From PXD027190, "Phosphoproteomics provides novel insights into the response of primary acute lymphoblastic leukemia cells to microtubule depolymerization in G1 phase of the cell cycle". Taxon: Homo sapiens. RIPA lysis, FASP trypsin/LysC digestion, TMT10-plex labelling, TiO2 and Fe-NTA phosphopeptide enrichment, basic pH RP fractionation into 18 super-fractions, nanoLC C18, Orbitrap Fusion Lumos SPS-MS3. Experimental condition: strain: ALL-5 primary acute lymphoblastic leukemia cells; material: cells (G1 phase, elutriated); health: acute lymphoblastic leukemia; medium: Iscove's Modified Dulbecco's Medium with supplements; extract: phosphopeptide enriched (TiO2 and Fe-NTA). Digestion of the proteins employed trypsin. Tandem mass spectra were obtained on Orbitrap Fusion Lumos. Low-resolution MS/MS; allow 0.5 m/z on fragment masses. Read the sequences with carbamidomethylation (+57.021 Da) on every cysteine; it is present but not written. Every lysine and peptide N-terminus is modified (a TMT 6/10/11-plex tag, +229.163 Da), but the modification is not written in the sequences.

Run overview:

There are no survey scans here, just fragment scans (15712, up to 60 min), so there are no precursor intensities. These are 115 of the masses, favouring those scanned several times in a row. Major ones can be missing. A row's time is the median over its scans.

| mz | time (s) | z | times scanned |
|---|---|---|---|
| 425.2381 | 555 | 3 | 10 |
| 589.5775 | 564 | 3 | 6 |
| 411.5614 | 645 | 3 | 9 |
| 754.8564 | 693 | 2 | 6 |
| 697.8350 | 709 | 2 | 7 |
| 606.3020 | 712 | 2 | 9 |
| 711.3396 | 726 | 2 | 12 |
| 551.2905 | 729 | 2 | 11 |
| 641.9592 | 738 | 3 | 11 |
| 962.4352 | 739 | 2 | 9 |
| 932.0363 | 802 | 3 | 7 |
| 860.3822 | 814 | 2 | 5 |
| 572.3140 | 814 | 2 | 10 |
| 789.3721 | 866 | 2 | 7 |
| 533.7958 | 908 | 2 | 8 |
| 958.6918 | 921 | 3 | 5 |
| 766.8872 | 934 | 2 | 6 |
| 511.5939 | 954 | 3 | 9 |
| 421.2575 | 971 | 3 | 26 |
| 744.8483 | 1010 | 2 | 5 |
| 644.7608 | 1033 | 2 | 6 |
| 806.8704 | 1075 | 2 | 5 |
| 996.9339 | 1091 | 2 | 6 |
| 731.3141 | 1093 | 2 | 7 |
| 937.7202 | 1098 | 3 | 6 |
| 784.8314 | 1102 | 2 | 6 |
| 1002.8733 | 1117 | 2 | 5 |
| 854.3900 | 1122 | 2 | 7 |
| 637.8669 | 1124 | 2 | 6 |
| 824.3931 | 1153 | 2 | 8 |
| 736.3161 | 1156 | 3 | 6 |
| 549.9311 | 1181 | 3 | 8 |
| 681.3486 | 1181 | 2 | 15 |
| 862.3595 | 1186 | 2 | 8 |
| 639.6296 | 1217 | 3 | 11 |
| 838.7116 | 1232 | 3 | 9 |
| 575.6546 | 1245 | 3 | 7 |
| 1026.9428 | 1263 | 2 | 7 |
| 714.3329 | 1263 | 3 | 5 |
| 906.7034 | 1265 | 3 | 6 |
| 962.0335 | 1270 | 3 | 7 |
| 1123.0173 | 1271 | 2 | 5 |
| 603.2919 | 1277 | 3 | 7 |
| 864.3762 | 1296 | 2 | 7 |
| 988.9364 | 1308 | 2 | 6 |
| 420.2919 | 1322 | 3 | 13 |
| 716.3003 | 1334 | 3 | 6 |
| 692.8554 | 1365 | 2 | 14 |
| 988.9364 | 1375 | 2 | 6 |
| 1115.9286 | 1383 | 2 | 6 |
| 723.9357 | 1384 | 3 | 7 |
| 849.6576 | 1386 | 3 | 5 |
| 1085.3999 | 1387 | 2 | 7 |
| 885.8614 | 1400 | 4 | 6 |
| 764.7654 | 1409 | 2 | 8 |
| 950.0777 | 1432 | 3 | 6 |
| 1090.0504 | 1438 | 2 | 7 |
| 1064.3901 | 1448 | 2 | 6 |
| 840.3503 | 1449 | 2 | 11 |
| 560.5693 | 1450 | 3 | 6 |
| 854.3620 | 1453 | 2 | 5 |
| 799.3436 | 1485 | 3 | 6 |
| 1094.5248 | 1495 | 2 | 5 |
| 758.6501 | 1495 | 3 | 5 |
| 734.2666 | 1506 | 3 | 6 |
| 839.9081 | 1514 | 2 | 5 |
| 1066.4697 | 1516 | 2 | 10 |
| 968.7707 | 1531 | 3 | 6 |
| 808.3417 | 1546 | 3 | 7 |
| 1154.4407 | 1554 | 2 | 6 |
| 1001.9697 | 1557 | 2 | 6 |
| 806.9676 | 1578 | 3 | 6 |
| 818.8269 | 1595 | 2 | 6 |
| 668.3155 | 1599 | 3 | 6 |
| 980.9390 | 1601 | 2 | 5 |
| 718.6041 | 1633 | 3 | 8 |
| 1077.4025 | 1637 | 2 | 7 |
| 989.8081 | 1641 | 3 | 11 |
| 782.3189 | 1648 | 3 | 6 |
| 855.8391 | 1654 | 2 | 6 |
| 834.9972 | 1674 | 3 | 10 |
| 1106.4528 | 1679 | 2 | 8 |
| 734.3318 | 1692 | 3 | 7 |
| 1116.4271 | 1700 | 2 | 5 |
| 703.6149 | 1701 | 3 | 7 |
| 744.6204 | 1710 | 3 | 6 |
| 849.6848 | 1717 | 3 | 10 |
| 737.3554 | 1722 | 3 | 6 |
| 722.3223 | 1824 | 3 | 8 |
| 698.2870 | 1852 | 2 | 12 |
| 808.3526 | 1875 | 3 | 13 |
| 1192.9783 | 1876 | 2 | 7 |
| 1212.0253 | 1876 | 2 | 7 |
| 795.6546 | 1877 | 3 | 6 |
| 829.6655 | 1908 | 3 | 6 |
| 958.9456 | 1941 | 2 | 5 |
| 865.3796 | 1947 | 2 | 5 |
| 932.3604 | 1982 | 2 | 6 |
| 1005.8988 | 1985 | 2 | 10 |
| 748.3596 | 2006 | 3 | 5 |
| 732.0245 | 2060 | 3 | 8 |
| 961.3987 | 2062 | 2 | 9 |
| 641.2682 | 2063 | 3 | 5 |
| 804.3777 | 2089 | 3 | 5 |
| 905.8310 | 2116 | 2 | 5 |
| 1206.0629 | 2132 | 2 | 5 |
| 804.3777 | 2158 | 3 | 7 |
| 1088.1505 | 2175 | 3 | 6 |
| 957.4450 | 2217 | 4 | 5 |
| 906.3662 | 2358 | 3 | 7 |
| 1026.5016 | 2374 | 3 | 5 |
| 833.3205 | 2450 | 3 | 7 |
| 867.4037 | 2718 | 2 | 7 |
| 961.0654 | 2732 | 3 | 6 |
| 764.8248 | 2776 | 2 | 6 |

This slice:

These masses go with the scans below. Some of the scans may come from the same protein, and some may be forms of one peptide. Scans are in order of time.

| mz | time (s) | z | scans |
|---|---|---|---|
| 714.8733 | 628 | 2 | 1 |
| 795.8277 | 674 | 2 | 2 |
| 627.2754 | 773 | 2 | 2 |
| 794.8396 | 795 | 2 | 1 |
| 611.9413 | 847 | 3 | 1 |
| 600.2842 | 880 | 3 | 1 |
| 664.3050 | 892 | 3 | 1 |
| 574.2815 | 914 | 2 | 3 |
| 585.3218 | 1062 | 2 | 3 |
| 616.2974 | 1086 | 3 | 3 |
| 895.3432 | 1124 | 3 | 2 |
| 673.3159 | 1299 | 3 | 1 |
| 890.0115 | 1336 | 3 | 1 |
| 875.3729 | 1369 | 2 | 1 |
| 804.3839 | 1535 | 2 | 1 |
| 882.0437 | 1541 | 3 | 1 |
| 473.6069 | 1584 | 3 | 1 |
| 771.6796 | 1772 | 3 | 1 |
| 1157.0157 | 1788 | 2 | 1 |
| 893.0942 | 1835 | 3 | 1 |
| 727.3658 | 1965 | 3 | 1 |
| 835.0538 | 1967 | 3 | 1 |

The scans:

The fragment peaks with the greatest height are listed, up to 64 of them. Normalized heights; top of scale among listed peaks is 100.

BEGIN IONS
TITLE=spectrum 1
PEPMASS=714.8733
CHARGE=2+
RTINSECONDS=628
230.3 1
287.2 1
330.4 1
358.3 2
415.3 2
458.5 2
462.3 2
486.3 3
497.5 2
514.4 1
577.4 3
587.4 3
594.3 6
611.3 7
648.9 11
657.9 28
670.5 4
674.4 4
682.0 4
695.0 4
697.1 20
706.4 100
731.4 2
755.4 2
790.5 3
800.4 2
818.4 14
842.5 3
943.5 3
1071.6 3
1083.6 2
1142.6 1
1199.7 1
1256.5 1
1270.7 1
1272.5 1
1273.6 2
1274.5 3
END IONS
Candidate peptides:
1. GAGATSGSPPAGRN (confidence 99%)
Peaks accounted for: 818.4: b8, 648.9: b13²⁺, 611.3: y6, 594.3: y6-NH3, 674.4: b6, 587.4: b5, 790.5: a8, 486.3: b4, 1071.6: y12, 842.5: y9, 943.5: y10, 800.4: b8-H2O, 731.4: b7, 358.3: b2, 1083.6: b11, 287.2: b1, 514.4: y5

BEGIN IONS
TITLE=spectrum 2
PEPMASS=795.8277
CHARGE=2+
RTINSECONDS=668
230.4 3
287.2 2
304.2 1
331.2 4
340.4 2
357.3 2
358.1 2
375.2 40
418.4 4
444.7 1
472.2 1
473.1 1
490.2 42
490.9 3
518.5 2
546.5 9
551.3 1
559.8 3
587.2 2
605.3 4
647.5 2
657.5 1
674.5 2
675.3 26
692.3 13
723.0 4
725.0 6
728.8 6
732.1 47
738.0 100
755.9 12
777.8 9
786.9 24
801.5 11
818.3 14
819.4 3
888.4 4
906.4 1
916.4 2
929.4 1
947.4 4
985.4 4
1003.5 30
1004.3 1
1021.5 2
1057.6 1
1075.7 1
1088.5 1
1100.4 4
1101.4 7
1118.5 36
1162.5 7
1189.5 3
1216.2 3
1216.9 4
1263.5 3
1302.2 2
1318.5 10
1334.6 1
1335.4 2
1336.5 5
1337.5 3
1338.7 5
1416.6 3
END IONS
Candidate peptides:
1. TSQEGS[+79.9663]SDDAER (confidence 55%)
2. TSQEGSS[+79.9663]DDAER (confidence 45%)
Peaks accounted for (best match): 490.2: y4, 375.2: y3, 1118.5: b9-H3PO4, 1003.5: b8-H3PO4, 675.3: b4, 786.9: prec-H2O²⁺, 818.3: y8-H3PO4, 692.3: y6, 801.5: b6-H3PO4, 1318.5: b11-H3PO4, 546.5: b3, 1162.5: y11-H3PO4, 1101.4: b8, 888.4: b7-H3PO4, 605.3: y5, 947.4: y9-H3PO4, 331.2: b1, 418.4: b2, 1189.5: b10-H3PO4, 819.4: y8-H3PO4 M+1, 1416.6: b11, 647.5: a4, 287.2: y2-NH3, 916.4: y8, 1004.3: b8-H3PO4 M+1, 304.2: y2

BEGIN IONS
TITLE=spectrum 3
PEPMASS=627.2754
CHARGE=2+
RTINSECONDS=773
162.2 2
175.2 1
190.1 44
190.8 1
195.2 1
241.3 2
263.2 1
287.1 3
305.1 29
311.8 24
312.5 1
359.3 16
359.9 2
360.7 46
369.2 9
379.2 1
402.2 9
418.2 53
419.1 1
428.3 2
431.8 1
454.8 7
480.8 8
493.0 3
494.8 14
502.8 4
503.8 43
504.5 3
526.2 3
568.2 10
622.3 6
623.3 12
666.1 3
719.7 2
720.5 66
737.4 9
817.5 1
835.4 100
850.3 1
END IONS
Candidate peptides: unknown

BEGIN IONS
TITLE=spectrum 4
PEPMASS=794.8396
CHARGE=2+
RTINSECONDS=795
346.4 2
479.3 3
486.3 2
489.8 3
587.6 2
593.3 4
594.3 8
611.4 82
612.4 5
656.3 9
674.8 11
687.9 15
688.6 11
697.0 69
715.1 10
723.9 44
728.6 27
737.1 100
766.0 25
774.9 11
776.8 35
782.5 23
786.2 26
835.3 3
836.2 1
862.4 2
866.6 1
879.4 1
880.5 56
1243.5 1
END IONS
Against scan 1, this peptide measures about 159.93 Da heavier. Recurring here: that scan's b4 and y6. Moved by the same mass: that scan's b11 to 1243.5.
Candidate peptides:
1. GAGATS[+79.9663]GS[+79.9663]PPAGRN (confidence 75%)
2. GAGAT[+79.9663]SGS[+79.9663]PPAGRN (confidence 15%)
Peaks accounted for (best match): 611.4: y6, 880.5: b8-H3PO4, 786.2: prec-H2O²⁺, 656.3: b6-H3PO4, 594.3: y6-NH3, 612.4: y6 M+1, 593.3: y6-H2O, 835.3: y8, 486.3: b4, 346.4: y3, 1243.5: b11, 836.2: y8 M+1

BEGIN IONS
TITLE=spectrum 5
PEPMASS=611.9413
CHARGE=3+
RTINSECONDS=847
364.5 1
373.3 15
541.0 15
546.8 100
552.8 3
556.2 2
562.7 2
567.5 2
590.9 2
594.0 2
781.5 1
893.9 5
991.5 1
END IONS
Candidate peptides:
1. AS[+79.9663]VSGPNS[+79.9663]PSETRR (confidence 55%)
2. ASVS[+79.9663]GPNS[+79.9663]PSETRR (confidence 30%)
Peaks accounted for (best match): 373.3: y6²⁺, 590.9: y10²⁺, 594.0: b9²⁺, 781.5: b13-H3PO4²⁺, 991.5: b8-H3PO4

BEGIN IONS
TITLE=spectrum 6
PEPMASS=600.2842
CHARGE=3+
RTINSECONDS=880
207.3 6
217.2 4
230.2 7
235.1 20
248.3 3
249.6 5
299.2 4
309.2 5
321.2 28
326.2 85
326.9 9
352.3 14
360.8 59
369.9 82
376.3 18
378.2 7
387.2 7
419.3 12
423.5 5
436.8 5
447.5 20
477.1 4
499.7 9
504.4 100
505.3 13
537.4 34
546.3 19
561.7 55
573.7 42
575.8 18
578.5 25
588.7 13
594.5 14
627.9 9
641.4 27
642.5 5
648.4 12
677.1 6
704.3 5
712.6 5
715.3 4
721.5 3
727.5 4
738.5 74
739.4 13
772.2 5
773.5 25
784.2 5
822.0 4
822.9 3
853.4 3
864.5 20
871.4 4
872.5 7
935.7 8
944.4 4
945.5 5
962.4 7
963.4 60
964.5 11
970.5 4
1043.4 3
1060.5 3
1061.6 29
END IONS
Candidate peptides:
1. SCS[+79.9663]ASCVPHGAK (confidence 60%)
2. S[+79.9663]CSASCVPHGAK (confidence 35%)
Peaks accounted for (best match): 504.4: y3, 369.9: y5²⁺, 738.5: y5, 963.4: b7-H3PO4, 321.2: y4²⁺, 641.4: y4, 578.5: y9²⁺, 447.5: y2, 546.3: b3-H3PO4, 376.3: y1, 594.5: prec-H2O³⁺, 739.4: y5 M+1, 505.3: y3 M+1, 648.4: b9²⁺, 419.3: y6²⁺, 964.5: b7-H3PO4 M+1, 499.7: y7²⁺, 627.9: b10-H3PO4²⁺, 962.4: b6, 642.5: y4 M+1, 704.3: b5-H3PO4, 712.6: b11²⁺, 944.4: b6-H2O, 715.3: b4, 1043.4: b7-H2O, 721.5: y5-NH3, 1060.5: b8-H3PO4

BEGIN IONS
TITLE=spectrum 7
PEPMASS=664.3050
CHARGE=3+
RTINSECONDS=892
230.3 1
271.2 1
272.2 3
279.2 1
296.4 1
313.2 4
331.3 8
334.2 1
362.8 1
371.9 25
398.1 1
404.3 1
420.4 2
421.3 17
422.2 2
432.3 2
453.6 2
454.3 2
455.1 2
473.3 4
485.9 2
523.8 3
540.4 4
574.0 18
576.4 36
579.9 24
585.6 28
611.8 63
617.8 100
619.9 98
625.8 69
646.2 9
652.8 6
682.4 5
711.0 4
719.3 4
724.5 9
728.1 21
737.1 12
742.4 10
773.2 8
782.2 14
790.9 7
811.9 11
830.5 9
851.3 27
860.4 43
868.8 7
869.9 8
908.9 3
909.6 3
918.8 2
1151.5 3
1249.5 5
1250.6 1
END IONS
Candidate peptides:
1. SSS[+79.9663]FREMDGQPERR (confidence 80%)
2. S[+79.9663]SSFREMDGQPERR (confidence 10%)
3. SS[+79.9663]SFREMDGQPERR (confidence 10%)
Peaks accounted for (best match): 860.4: b13-H3PO4²⁺, 576.4: b8-H3PO4²⁺, 371.9: y6²⁺, 574.0: b13-H3PO4³⁺, 782.2: b12-H3PO4²⁺, 742.4: y6, 724.5: y6-H2O, 331.3: y2, 1249.5: b8, 711.0: y11²⁺, 540.4: y4-NH3, 313.2: y2-H2O, 473.3: b3-H3PO4, 1151.5: b8-H3PO4, 908.9: b13²⁺, 485.9: y8-H2O²⁺, 1250.6: b8 M+1, 404.3: b2

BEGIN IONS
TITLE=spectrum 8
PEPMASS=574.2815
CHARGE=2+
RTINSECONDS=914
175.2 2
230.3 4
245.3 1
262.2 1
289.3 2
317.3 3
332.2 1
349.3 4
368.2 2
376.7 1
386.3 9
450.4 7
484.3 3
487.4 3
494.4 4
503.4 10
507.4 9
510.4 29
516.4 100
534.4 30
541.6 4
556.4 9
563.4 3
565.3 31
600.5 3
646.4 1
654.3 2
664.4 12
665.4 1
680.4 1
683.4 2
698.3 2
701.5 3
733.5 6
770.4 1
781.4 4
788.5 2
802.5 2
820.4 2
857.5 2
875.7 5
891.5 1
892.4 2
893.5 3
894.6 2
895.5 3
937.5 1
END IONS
Candidate peptides:
1. SS[+79.9663]TLTSSR (confidence 95%)
Peaks accounted for: 565.3: prec-H2O²⁺, 664.4: y6, 386.3: b2-H3PO4, 450.4: y4, 733.5: y7-H3PO4, 875.7: b7-H3PO4, 781.4: b5-H2O, 349.3: y3, 317.3: b1, 701.5: b5-H3PO4, 487.4: b3-H3PO4, 484.3: b2, 563.4: y5, 600.5: b4-H3PO4, 698.3: b4, 788.5: b6-H3PO4, 175.2: y1, 289.3: a1, 262.2: y2, 646.4: y6-H2O, 680.4: b4-H2O, 665.4: y6 M+1

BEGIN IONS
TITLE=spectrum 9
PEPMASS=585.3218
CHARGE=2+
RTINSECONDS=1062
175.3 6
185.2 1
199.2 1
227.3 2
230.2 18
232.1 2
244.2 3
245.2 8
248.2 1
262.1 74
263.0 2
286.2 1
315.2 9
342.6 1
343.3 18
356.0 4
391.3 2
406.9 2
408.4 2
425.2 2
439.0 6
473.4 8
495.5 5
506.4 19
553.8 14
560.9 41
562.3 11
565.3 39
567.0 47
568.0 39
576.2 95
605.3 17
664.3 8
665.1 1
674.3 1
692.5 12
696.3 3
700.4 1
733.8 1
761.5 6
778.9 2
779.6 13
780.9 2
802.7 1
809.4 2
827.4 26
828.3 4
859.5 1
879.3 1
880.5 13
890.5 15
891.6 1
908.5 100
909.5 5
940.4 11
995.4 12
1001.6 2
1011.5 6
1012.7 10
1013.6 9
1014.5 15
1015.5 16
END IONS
Candidate peptides:
1. LYVSSESR (confidence 99%)
Peaks accounted for: 908.5: b6, 576.2: prec-H2O²⁺, 262.1: y2, 565.3: y5, 827.4: y7, 506.4: b2, 343.3: b1, 605.3: b3, 890.5: b6-H2O, 880.5: a6, 779.6: b5, 692.5: b4, 995.4: b7, 315.2: a1, 664.3: y6, 245.2: y2-NH3, 761.5: b5-H2O, 175.3: y1, 909.5: b6 M+1, 828.3: y7 M+1, 244.2: y2-H2O, 809.4: y7-H2O, 665.1: y6 M+1, 891.6: b6-H2O M+1

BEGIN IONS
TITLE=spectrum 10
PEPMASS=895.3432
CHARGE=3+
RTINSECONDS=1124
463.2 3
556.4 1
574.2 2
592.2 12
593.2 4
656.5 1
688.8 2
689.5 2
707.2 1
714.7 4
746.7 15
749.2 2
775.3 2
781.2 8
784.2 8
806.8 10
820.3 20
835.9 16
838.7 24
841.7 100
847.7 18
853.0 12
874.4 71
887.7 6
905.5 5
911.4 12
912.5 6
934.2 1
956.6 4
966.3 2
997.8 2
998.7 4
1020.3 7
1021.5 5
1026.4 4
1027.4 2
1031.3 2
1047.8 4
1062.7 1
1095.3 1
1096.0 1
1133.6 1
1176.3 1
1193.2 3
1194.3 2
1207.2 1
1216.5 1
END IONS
Candidate peptides:
1. YYM[+15.9949]SDDISRDS[+79.9663]DGM[+15.9949]DEQCR (confidence 95%)
Peaks accounted for: 841.7: y14-H3PO4²⁺, 838.7: b12-H3PO4²⁺, 746.7: b10²⁺, 592.2: y4, 911.4: y7, 781.2: b11-H3PO4²⁺, 1020.3: b6, 912.5: y7 M+1, 905.5: b5, 1021.5: b6 M+1, 1026.4: y8, 593.2: y4 M+1, 1193.2: y9, 463.2: y3, 688.8: b9²⁺, 1027.4: y8 M+1, 1194.3: y9 M+1

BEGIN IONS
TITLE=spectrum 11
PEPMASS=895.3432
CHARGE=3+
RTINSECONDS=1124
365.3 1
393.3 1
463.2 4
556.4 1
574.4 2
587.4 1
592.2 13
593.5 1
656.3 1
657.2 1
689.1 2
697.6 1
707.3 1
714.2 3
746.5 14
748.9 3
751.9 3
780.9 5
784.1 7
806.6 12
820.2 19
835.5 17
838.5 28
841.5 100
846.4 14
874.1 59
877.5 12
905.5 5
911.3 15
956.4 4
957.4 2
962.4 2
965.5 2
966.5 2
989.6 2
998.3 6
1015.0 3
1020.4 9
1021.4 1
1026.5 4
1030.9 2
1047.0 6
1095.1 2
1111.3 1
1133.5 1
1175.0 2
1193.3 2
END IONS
The same precursor as scan 10 and at about the same time. Shared peaks include that scan's b5, b6, b10²⁺, y3, y4, y7, y8 and y9.
Candidate peptides:
1. YYM[+15.9949]SDDISRDS[+79.9663]DGM[+15.9949]DEQCR (confidence 90%)
2. YYM[+15.9949]SDDIS[+79.9663]RDSDGM[+15.9949]DEQCR (confidence 10%)
Peaks accounted for (best match): 841.5: y14-H3PO4²⁺, 838.5: b12-H3PO4²⁺, 911.3: y7, 746.5: b10²⁺, 592.2: y4, 1020.4: b6, 784.1: y13-H3PO4²⁺, 998.3: b15-H3PO4²⁺, 1047.0: b15²⁺, 780.9: b11-H3PO4²⁺, 905.5: b5, 1026.5: y8, 463.2: y3, 1193.3: y9, 1021.4: b6 M+1

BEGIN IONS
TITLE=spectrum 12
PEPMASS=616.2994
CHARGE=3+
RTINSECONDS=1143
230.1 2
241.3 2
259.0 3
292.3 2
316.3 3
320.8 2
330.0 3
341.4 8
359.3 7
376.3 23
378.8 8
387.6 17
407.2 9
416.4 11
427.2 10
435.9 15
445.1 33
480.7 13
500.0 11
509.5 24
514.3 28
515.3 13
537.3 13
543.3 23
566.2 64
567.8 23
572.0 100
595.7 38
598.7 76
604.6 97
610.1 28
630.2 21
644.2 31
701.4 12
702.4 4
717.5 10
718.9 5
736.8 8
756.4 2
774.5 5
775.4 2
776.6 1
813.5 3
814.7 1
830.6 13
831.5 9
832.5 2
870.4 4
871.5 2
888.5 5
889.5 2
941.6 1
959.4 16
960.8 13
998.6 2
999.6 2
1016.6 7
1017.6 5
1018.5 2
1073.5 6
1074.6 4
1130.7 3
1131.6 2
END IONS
Candidate peptides:
1. LATGEEEGGGSSS[+79.9663]K (confidence 80%)
2. LATGEEEGGGSS[+79.9663]SK (confidence 15%)
Peaks accounted for (best match): 566.2: b10²⁺, 445.1: y7²⁺, 644.2: b12-H2O²⁺, 509.5: y8²⁺, 543.3: y2, 376.3: y1, 630.2: y3, 387.6: y5²⁺, 959.4: b7, 435.9: y7-H2O²⁺, 480.7: b7²⁺, 537.3: b9²⁺, 830.6: b6, 701.4: b5, 416.4: y6²⁺, 717.5: y12²⁺ or y4, 1016.6: b8, 1073.5: b9, 774.5: y5, 888.5: y7, 702.4: b5 M+1, 1074.6: b9 M+1, 870.4: y7-H2O, 1130.7: b10, 998.6: b8-H2O, 889.5: y7 M+1, 775.4: y5 M+1, 871.5: y7-H2O M+1, 999.6: b8-H2O M+1, 1131.6: b10 M+1

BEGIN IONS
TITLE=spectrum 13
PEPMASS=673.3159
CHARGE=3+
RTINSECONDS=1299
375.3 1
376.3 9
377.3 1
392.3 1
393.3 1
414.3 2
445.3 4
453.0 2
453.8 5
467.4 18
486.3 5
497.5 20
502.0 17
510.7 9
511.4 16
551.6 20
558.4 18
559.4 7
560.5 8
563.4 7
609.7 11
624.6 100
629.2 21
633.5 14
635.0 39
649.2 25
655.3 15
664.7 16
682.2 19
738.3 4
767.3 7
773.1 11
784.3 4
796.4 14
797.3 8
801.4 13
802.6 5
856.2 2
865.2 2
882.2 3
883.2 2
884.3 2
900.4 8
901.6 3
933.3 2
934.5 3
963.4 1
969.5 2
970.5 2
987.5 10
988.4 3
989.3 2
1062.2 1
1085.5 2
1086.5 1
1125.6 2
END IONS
Candidate peptides:
1. QQFYHSVQDLS[+79.9663]GGSR (confidence 90%)
2. QQFYHSVQDLSGGS[+79.9663]R (confidence 5%)
Peaks accounted for (best match): 624.6: b8²⁺, 551.6: b7-H2O²⁺, 682.2: b9²⁺, 558.4: y6-H3PO4, 467.4: b5²⁺, 633.5: b3, 796.4: b4, 801.4: b12-H3PO4²⁺ or y8-H3PO4, 773.1: b11-H3PO4²⁺, 987.5: y10-H3PO4, 510.7: b6²⁺, 376.3: y4, 560.5: b7²⁺, 797.3: b4 M+1, 900.4: y9-H3PO4, 559.4: y6-H3PO4 M+1, 486.3: b2, 445.3: y5-H3PO4, 988.4: y10-H3PO4 M+1, 901.6: y9-H3PO4 M+1, 933.3: b5, 1085.5: y10, 377.3: y4 M+1, 1086.5: y10 M+1

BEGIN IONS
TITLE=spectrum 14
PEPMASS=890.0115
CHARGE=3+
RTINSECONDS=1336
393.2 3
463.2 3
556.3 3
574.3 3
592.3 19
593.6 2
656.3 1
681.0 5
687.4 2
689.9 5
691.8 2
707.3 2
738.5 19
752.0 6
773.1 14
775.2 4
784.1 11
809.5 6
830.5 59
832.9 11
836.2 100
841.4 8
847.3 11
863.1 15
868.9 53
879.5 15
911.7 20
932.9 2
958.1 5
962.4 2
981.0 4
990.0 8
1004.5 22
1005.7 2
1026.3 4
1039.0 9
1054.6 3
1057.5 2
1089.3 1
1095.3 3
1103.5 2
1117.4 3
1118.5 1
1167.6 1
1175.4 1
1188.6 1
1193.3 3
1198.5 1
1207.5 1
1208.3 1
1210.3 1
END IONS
Against scan 10, this peptide measures about 16.00 Da lighter. Recurring here: that scan's y3, y4, y8 and y9. Moved by the same mass, divided by the ion's charge: scan 10's b6 to 1004.5, b9²⁺ to 681.0, b10²⁺ to 738.5.
Candidate peptides:
1. YYMSDDISRDS[+79.9663]DGM[+15.9949]DEQCR (confidence 98%)
Peaks accounted for: 836.2: y6-H2O, 830.5: b12-H3PO4²⁺, 1004.5: b6, 738.5: b10²⁺, 592.3: y4, 879.5: b12²⁺, 773.1: b11-H3PO4²⁺, 784.1: y13-H3PO4²⁺, 832.9: y13²⁺, 1039.0: b15²⁺, 990.0: b15-H3PO4²⁺, 841.4: y14-H3PO4²⁺, 681.0: b9²⁺, 1026.3: y8, 463.2: y3, 1193.3: y9, 556.3: b2, 1095.3: y9-H3PO4, 1054.6: b16-H3PO4²⁺, 574.3: y4-H2O, 1117.4: b7, 393.2: b1, 687.4: b3, 707.3: y5

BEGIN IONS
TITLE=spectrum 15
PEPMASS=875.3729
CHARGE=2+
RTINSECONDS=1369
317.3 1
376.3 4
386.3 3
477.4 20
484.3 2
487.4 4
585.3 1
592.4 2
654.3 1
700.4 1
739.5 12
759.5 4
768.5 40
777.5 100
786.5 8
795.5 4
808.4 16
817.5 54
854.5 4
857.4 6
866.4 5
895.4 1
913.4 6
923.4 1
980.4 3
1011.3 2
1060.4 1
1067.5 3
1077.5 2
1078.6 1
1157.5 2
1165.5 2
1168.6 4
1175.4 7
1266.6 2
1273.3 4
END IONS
Candidate peptides:
1. SS[+79.9663]TSGS[+79.9663]DFDTK (confidence 65%)
2. S[+79.9663]STSGS[+79.9663]DFDTK (confidence 15%)
3. SS[+79.9663]TS[+79.9663]GSDFDTK (confidence 15%)
Peaks accounted for (best match): 477.4: y2, 739.5: y4, 1175.4: b9-H3PO4, 913.4: b7-H3PO4, 866.4: prec-H2O²⁺, 854.5: y5, 1168.6: y9-H3PO4, 487.4: b3-H3PO4, 1273.3: b9, 376.3: y1, 386.3: b2-H3PO4, 980.4: y7-H3PO4, 1067.5: y8-H3PO4, 1011.3: b7, 592.4: y3, 1165.5: y8, 484.3: b2, 654.3: b4-H2O, 923.4: y6-H3PO4, 317.3: b1, 585.3: b3

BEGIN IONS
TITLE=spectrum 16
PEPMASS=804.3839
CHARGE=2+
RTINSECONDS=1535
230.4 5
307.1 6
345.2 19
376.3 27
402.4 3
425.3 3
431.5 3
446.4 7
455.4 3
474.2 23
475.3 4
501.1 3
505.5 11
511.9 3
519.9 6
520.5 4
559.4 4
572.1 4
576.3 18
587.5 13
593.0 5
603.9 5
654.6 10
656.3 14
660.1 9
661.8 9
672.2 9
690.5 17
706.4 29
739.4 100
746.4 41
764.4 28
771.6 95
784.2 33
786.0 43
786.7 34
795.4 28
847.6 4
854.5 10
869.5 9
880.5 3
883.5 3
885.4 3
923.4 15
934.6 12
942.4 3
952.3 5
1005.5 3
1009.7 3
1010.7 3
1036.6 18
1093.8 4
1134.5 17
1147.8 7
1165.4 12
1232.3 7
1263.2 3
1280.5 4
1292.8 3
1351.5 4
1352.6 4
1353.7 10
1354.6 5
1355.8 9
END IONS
Candidate peptides:
1. DELS[+79.9663]DYAEK (confidence 99%)
Peaks accounted for: 739.4: y4, 795.4: prec-H2O²⁺, 376.3: y1, 474.2: b2, 345.2: b1, 576.3: y3, 1036.6: y7-H3PO4, 1134.5: y7 or b8-H3PO4, 923.4: y6-H3PO4, 656.3: b4-H3PO4, 587.5: b3, 934.6: b6-H3PO4, 505.5: y2, 854.5: y5, 475.3: b2 M+1, 1005.5: b7-H3PO4

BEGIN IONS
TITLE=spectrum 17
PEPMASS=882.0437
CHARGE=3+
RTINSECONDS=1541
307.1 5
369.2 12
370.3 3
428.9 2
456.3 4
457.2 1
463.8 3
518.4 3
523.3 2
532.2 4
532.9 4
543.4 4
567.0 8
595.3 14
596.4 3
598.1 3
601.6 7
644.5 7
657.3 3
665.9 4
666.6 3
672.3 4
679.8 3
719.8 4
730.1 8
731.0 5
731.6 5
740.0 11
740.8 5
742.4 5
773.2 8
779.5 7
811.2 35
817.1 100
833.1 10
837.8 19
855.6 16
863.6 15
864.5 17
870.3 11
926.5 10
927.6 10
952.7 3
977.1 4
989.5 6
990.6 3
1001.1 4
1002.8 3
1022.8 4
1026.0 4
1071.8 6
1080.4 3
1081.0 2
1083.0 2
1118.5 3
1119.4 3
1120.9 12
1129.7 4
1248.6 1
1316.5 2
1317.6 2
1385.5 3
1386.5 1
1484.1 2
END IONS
Candidate peptides:
1. LHDFLAHS[+79.9663]S[+79.9663]EESEETSSPPR (confidence 98%)
Peaks accounted for: 811.2: y14-H3PO4²⁺, 855.6: b5, 595.3: b3, 369.2: y3, 927.6: b13-H2O²⁺, 926.5: b6, 567.0: b8-H3PO4²⁺, 773.2: y7, 779.5: b11-H3PO4²⁺, 644.5: y6, 989.5: y9, 742.4: b4, 543.4: y5, 1001.1: b14²⁺, 456.3: y4, 596.4: b3 M+1, 990.6: y9 M+1, 1118.5: y10, 370.3: y3 M+1, 463.8: b6²⁺, 1119.4: y10 M+1, 1316.5: y12-H3PO4, 457.2: y4 M+1

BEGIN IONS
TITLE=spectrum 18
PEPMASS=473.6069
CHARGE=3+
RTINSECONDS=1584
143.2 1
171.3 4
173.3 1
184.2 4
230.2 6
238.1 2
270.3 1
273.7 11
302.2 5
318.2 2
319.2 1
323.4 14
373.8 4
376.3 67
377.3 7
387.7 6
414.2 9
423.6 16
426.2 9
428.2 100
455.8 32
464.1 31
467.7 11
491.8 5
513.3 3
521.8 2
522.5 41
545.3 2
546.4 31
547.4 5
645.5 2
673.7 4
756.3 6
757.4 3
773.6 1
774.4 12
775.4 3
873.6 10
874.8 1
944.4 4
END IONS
Candidate peptides:
1. Y[+79.9663]SLTVAVK (confidence 70%)
2. YS[+79.9663]LTVAVK (confidence 25%)
Peaks accounted for (best match): 428.2: b5-H2O²⁺, 376.3: y1, 522.5: b7²⁺, 546.4: y3, 464.1: b6-H2O²⁺, 323.4: y4²⁺, 774.4: b4, 273.7: y3²⁺, 467.7: prec-H2O³⁺, 873.6: b5, 377.3: y1 M+1, 387.7: b4²⁺, 756.3: b4-H2O, 547.4: y3 M+1, 373.8: y5²⁺, 944.4: b6, 775.4: b4 M+1, 513.3: b7-H2O²⁺, 757.4: b4-H2O M+1

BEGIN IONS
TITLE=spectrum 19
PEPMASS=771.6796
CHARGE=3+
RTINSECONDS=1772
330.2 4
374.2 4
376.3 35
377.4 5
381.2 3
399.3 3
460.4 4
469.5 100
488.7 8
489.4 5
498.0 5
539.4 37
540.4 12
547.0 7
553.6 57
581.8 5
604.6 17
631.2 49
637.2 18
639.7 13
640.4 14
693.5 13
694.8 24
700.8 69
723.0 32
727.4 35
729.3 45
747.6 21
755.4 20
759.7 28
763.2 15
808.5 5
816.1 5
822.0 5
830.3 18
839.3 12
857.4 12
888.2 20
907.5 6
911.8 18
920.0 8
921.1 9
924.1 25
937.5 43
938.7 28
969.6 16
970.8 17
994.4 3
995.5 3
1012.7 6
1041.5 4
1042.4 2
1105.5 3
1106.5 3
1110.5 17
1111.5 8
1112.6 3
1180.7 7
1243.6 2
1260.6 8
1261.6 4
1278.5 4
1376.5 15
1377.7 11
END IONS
Candidate peptides:
1. ATSS[+79.9663]SNPSS[+79.9663]PAPDWYK (confidence 50%)
2. ATSSS[+79.9663]NPSS[+79.9663]PAPDWYK (confidence 30%)
3. ATS[+79.9663]SSNPSS[+79.9663]PAPDWYK (confidence 10%)
Peaks accounted for (best match): 469.5: y5²⁺, 553.6: y7²⁺, 729.3: y10²⁺, 937.5: y5, 539.4: y2, 376.3: y1, 938.7: y5 M+1, 888.2: b14²⁺, 637.2: y8²⁺, 1110.5: b9-H3PO4, 604.6: b10-H3PO4²⁺ or b9²⁺, 969.6: b15²⁺, 1376.5: b11, 639.7: b11-H3PO4²⁺, 540.4: y2 M+1, 857.4: b6, 839.3: b14-H3PO4²⁺ or b6-H2O, 1111.5: b9-H3PO4 M+1, 907.5: y14-H3PO4²⁺, 489.4: b3, 377.4: y1 M+1, 374.2: a2, 1278.5: b11-H3PO4, 1041.5: b8, 1105.5: y7, 1042.4: b8 M+1

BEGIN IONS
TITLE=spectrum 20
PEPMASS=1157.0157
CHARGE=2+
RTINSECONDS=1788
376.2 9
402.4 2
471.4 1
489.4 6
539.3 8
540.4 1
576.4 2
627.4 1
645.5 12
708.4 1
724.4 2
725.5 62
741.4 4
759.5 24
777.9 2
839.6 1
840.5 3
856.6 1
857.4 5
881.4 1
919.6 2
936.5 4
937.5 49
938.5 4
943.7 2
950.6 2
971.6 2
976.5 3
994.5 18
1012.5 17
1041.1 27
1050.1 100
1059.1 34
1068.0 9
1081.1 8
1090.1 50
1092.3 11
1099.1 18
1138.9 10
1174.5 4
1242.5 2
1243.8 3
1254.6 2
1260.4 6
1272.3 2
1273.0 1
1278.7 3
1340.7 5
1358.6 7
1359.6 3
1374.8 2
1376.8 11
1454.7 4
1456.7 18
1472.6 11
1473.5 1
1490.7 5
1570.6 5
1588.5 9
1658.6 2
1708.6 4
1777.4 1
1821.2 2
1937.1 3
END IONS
Candidate peptides:
1. ATSSS[+79.9663]NPSS[+79.9663]PAPDWYK (confidence 75%)
2. ATSS[+79.9663]SNPSS[+79.9663]PAPDWYK (confidence 15%)
3. ATS[+79.9663]SSNPSS[+79.9663]PAPDWYK (confidence 5%)
Peaks accounted for (best match): 725.5: y3, 937.5: y5, 759.5: b6-H3PO4, 1456.7: y10, 645.5: b5-H3PO4, 1376.8: b11, 1472.6: y11-H3PO4, 1588.5: b13, 376.2: y1, 539.3: y2, 489.4: b3, 1490.7: b13-H3PO4, 857.4: b6, 938.5: y5 M+1, 1174.5: y8-H3PO4, 936.5: b7-H2O, 840.5: y4, 1278.7: b11-H3PO4, 919.6: y5-H2O, 576.4: b4, 1254.6: y8-H2O, 402.4: b2, 943.7: b8-H3PO4, 540.4: y2 M+1, 856.6: b7-H3PO4

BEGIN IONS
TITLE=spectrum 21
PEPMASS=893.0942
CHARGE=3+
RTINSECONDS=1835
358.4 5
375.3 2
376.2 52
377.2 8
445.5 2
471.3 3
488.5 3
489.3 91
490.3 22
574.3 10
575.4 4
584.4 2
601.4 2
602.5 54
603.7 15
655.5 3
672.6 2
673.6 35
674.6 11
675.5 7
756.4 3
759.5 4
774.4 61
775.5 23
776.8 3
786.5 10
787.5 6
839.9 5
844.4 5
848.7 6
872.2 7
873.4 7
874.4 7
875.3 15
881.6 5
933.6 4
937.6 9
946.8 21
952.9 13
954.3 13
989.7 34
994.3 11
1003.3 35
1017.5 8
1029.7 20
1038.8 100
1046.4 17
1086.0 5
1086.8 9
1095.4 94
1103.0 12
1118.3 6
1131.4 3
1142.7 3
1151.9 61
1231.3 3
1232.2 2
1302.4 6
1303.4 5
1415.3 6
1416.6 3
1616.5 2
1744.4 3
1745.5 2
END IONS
Candidate peptides:
1. QSETVDQNSDS[+79.9663]DEM[+15.9949]LAILK (confidence 65%)
2. QSETVDQNS[+79.9663]DSDEM[+15.9949]LAILK (confidence 35%)
Peaks accounted for (best match): 1038.8: b16²⁺, 1095.4: b17²⁺, 489.3: y2, 1151.9: b18²⁺, 774.4: b5, 602.5: y3, 376.2: y1, 1003.3: b15²⁺, 673.6: y4, 989.7: b16-H3PO4²⁺, 775.5: b5 M+1, 490.3: y2 M+1, 946.8: b14²⁺, 1029.7: b16-H2O²⁺, 1046.4: b17-H3PO4²⁺, 952.9: y14²⁺ or y15-H3PO4²⁺, 954.3: b15-H3PO4²⁺, 1103.0: b18-H3PO4²⁺, 674.6: y4 M+1, 994.3: b15-H2O²⁺ or b15-NH3²⁺, 574.3: b3, 786.5: y5, 937.6: b14-H2O²⁺, 377.2: y1 M+1, 1017.5: b7, 787.5: y5 M+1, 1086.0: b17-H2O²⁺, 759.5: b12-H3PO4²⁺, 575.4: b3 M+1, 933.6: y6, 1131.4: b8, 756.4: b5-H2O, 655.5: y4-H2O, 1142.7: b18-H2O²⁺, 471.3: y2-H2O, 584.4: y3-H2O

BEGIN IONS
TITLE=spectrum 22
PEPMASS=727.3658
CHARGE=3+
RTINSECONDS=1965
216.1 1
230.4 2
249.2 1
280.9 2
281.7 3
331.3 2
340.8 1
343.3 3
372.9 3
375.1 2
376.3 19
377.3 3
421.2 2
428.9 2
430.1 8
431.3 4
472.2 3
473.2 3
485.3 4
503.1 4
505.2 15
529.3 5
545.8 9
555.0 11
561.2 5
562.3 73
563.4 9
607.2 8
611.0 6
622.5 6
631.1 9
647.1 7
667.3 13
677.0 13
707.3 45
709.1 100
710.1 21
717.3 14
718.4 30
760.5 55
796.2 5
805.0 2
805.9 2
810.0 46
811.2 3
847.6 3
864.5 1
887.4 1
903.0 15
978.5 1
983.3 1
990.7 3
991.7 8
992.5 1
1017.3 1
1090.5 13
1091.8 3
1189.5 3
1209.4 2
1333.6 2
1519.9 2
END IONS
Candidate peptides:
1. LGGGQYGEVY[+79.9663]EGVWK (confidence 99%)
Peaks accounted for: 562.3: y2, 760.5: b12²⁺, 810.0: b13²⁺, 718.4: y4, 376.3: y1, 903.0: b14²⁺, 667.3: b10²⁺, 1090.5: y6, 545.8: b9²⁺ or y6²⁺, 563.4: y2 M+1, 991.7: b8, 343.3: b1, 281.7: y2²⁺, 377.3: y1 M+1, 1189.5: y7, 847.6: y5, 1333.6: b10, 992.5: b8 M+1

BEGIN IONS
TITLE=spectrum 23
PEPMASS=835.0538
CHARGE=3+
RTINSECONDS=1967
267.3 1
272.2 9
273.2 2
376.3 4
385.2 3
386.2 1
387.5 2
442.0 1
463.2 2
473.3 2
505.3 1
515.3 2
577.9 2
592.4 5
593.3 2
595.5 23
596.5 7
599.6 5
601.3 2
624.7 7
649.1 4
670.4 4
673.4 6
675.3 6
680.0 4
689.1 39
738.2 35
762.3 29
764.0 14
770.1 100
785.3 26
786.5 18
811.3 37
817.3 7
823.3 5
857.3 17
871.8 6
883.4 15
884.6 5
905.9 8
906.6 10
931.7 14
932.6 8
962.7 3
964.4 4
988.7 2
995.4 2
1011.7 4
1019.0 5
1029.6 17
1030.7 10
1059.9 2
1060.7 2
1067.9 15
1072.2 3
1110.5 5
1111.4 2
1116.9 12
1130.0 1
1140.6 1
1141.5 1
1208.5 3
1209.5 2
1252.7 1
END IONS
Candidate peptides:
1. GQGES[+79.9663]DPLDHEPAVS[+79.9663]PLLPR (confidence 99%)
Peaks accounted for: 689.1: b11-H3PO4²⁺, 811.3: y14²⁺, 738.2: b11²⁺, 785.3: b6-H3PO4, 595.5: y5, 1029.6: y9, 1067.9: b18-H3PO4²⁺, 883.4: b6, 931.7: y9-H3PO4, 1116.9: b18²⁺, 1030.7: y9 M+1, 272.2: y2, 905.9: b15-H3PO4²⁺, 624.7: b10-H3PO4²⁺, 596.5: y5 M+1, 673.4: b10²⁺, 599.6: y11-H3PO4²⁺, 1110.5: b9-H3PO4, 670.4: b5-H3PO4, 1208.5: b9, 385.2: y3, 1060.7: y10-H3PO4, 1111.4: b9-H3PO4 M+1, 601.3: b4, 1209.5: b9 M+1

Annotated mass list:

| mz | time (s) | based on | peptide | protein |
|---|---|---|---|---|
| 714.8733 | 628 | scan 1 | GAGATSGSPPAGRN | MGMT |
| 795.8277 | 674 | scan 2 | TSQEGS[+79.9663]SDDAER (site uncertain) | ATRX |
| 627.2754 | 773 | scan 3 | unassigned | - |
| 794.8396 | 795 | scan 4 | GAGATS[+79.9663]GS[+79.9663]PPAGRN (site uncertain) | MGMT |
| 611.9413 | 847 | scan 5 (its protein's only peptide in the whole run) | AS[+79.9663]VSGPNS[+79.9663]PSETRR (site uncertain) | MID1 (rests on one peptide) |
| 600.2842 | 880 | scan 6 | SCS[+79.9663]ASCVPHGAK (site uncertain) | ABL1 |
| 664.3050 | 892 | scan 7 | SSS[+79.9663]FREMDGQPERR (site uncertain) | ABL1 |
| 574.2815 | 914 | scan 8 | SS[+79.9663]TLTSSR | ABL1 |
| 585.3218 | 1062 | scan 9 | LYVSSESR | ABL1 |
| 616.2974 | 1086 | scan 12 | LATGEEEGGGSSS[+79.9663]K (site uncertain) | ABL1 |
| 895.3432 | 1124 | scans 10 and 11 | YYM[+15.9949]SDDISRDS[+79.9663]DGM[+15.9949]DEQCR | ATRX |
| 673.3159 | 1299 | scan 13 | QQFYHSVQDLS[+79.9663]GGSR (site uncertain) | ARAF |
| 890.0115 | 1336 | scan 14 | YYMSDDISRDS[+79.9663]DGM[+15.9949]DEQCR | ATRX |
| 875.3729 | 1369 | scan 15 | SS[+79.9663]TSGS[+79.9663]DFDTK (site uncertain) | ATRX |
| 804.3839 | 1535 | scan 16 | DELS[+79.9663]DYAEK | ATRX |
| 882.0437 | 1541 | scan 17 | LHDFLAHS[+79.9663]S[+79.9663]EESEETSSPPR | ATRX |
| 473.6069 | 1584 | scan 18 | Y[+79.9663]SLTVAVK (site uncertain) | ABL1 (or a close relative) |
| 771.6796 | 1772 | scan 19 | ATSS[+79.9663]SNPSS[+79.9663]PAPDWYK (site uncertain) | ATRX |
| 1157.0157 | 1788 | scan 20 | ATSSS[+79.9663]NPSS[+79.9663]PAPDWYK (site uncertain) | ATRX |
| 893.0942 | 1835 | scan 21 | QSETVDQNSDS[+79.9663]DEM[+15.9949]LAILK (site uncertain) | ATRX |
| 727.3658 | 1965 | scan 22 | LGGGQYGEVY[+79.9663]EGVWK | ABL1 |
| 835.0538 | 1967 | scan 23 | GQGES[+79.9663]DPLDHEPAVS[+79.9663]PLLPR | ABL1 |

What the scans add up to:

- Scans 2, 10, 11, 14, 15, 16, 17, 19, 20 and 21: 7 peptides of Transcriptional regulator ATRX (ATRX, P46100). These scans cover residues 18-37, 203-221, 721-739, 783-793, 870-881, 1058-1066 and 1988-2003 of its 2492 residues.
- Scans 6, 7, 8, 9, 12, 18, 22 and 23: 8 peptides of Tyrosine-protein kinase ABL1 (ABL1, P00519). These scans cover residues 184-191, 248-262, 264-271, 555-574, 618-631, 690-711 and 716-727 of its 1130 residues. 1 of the peptides could also come from a close relative.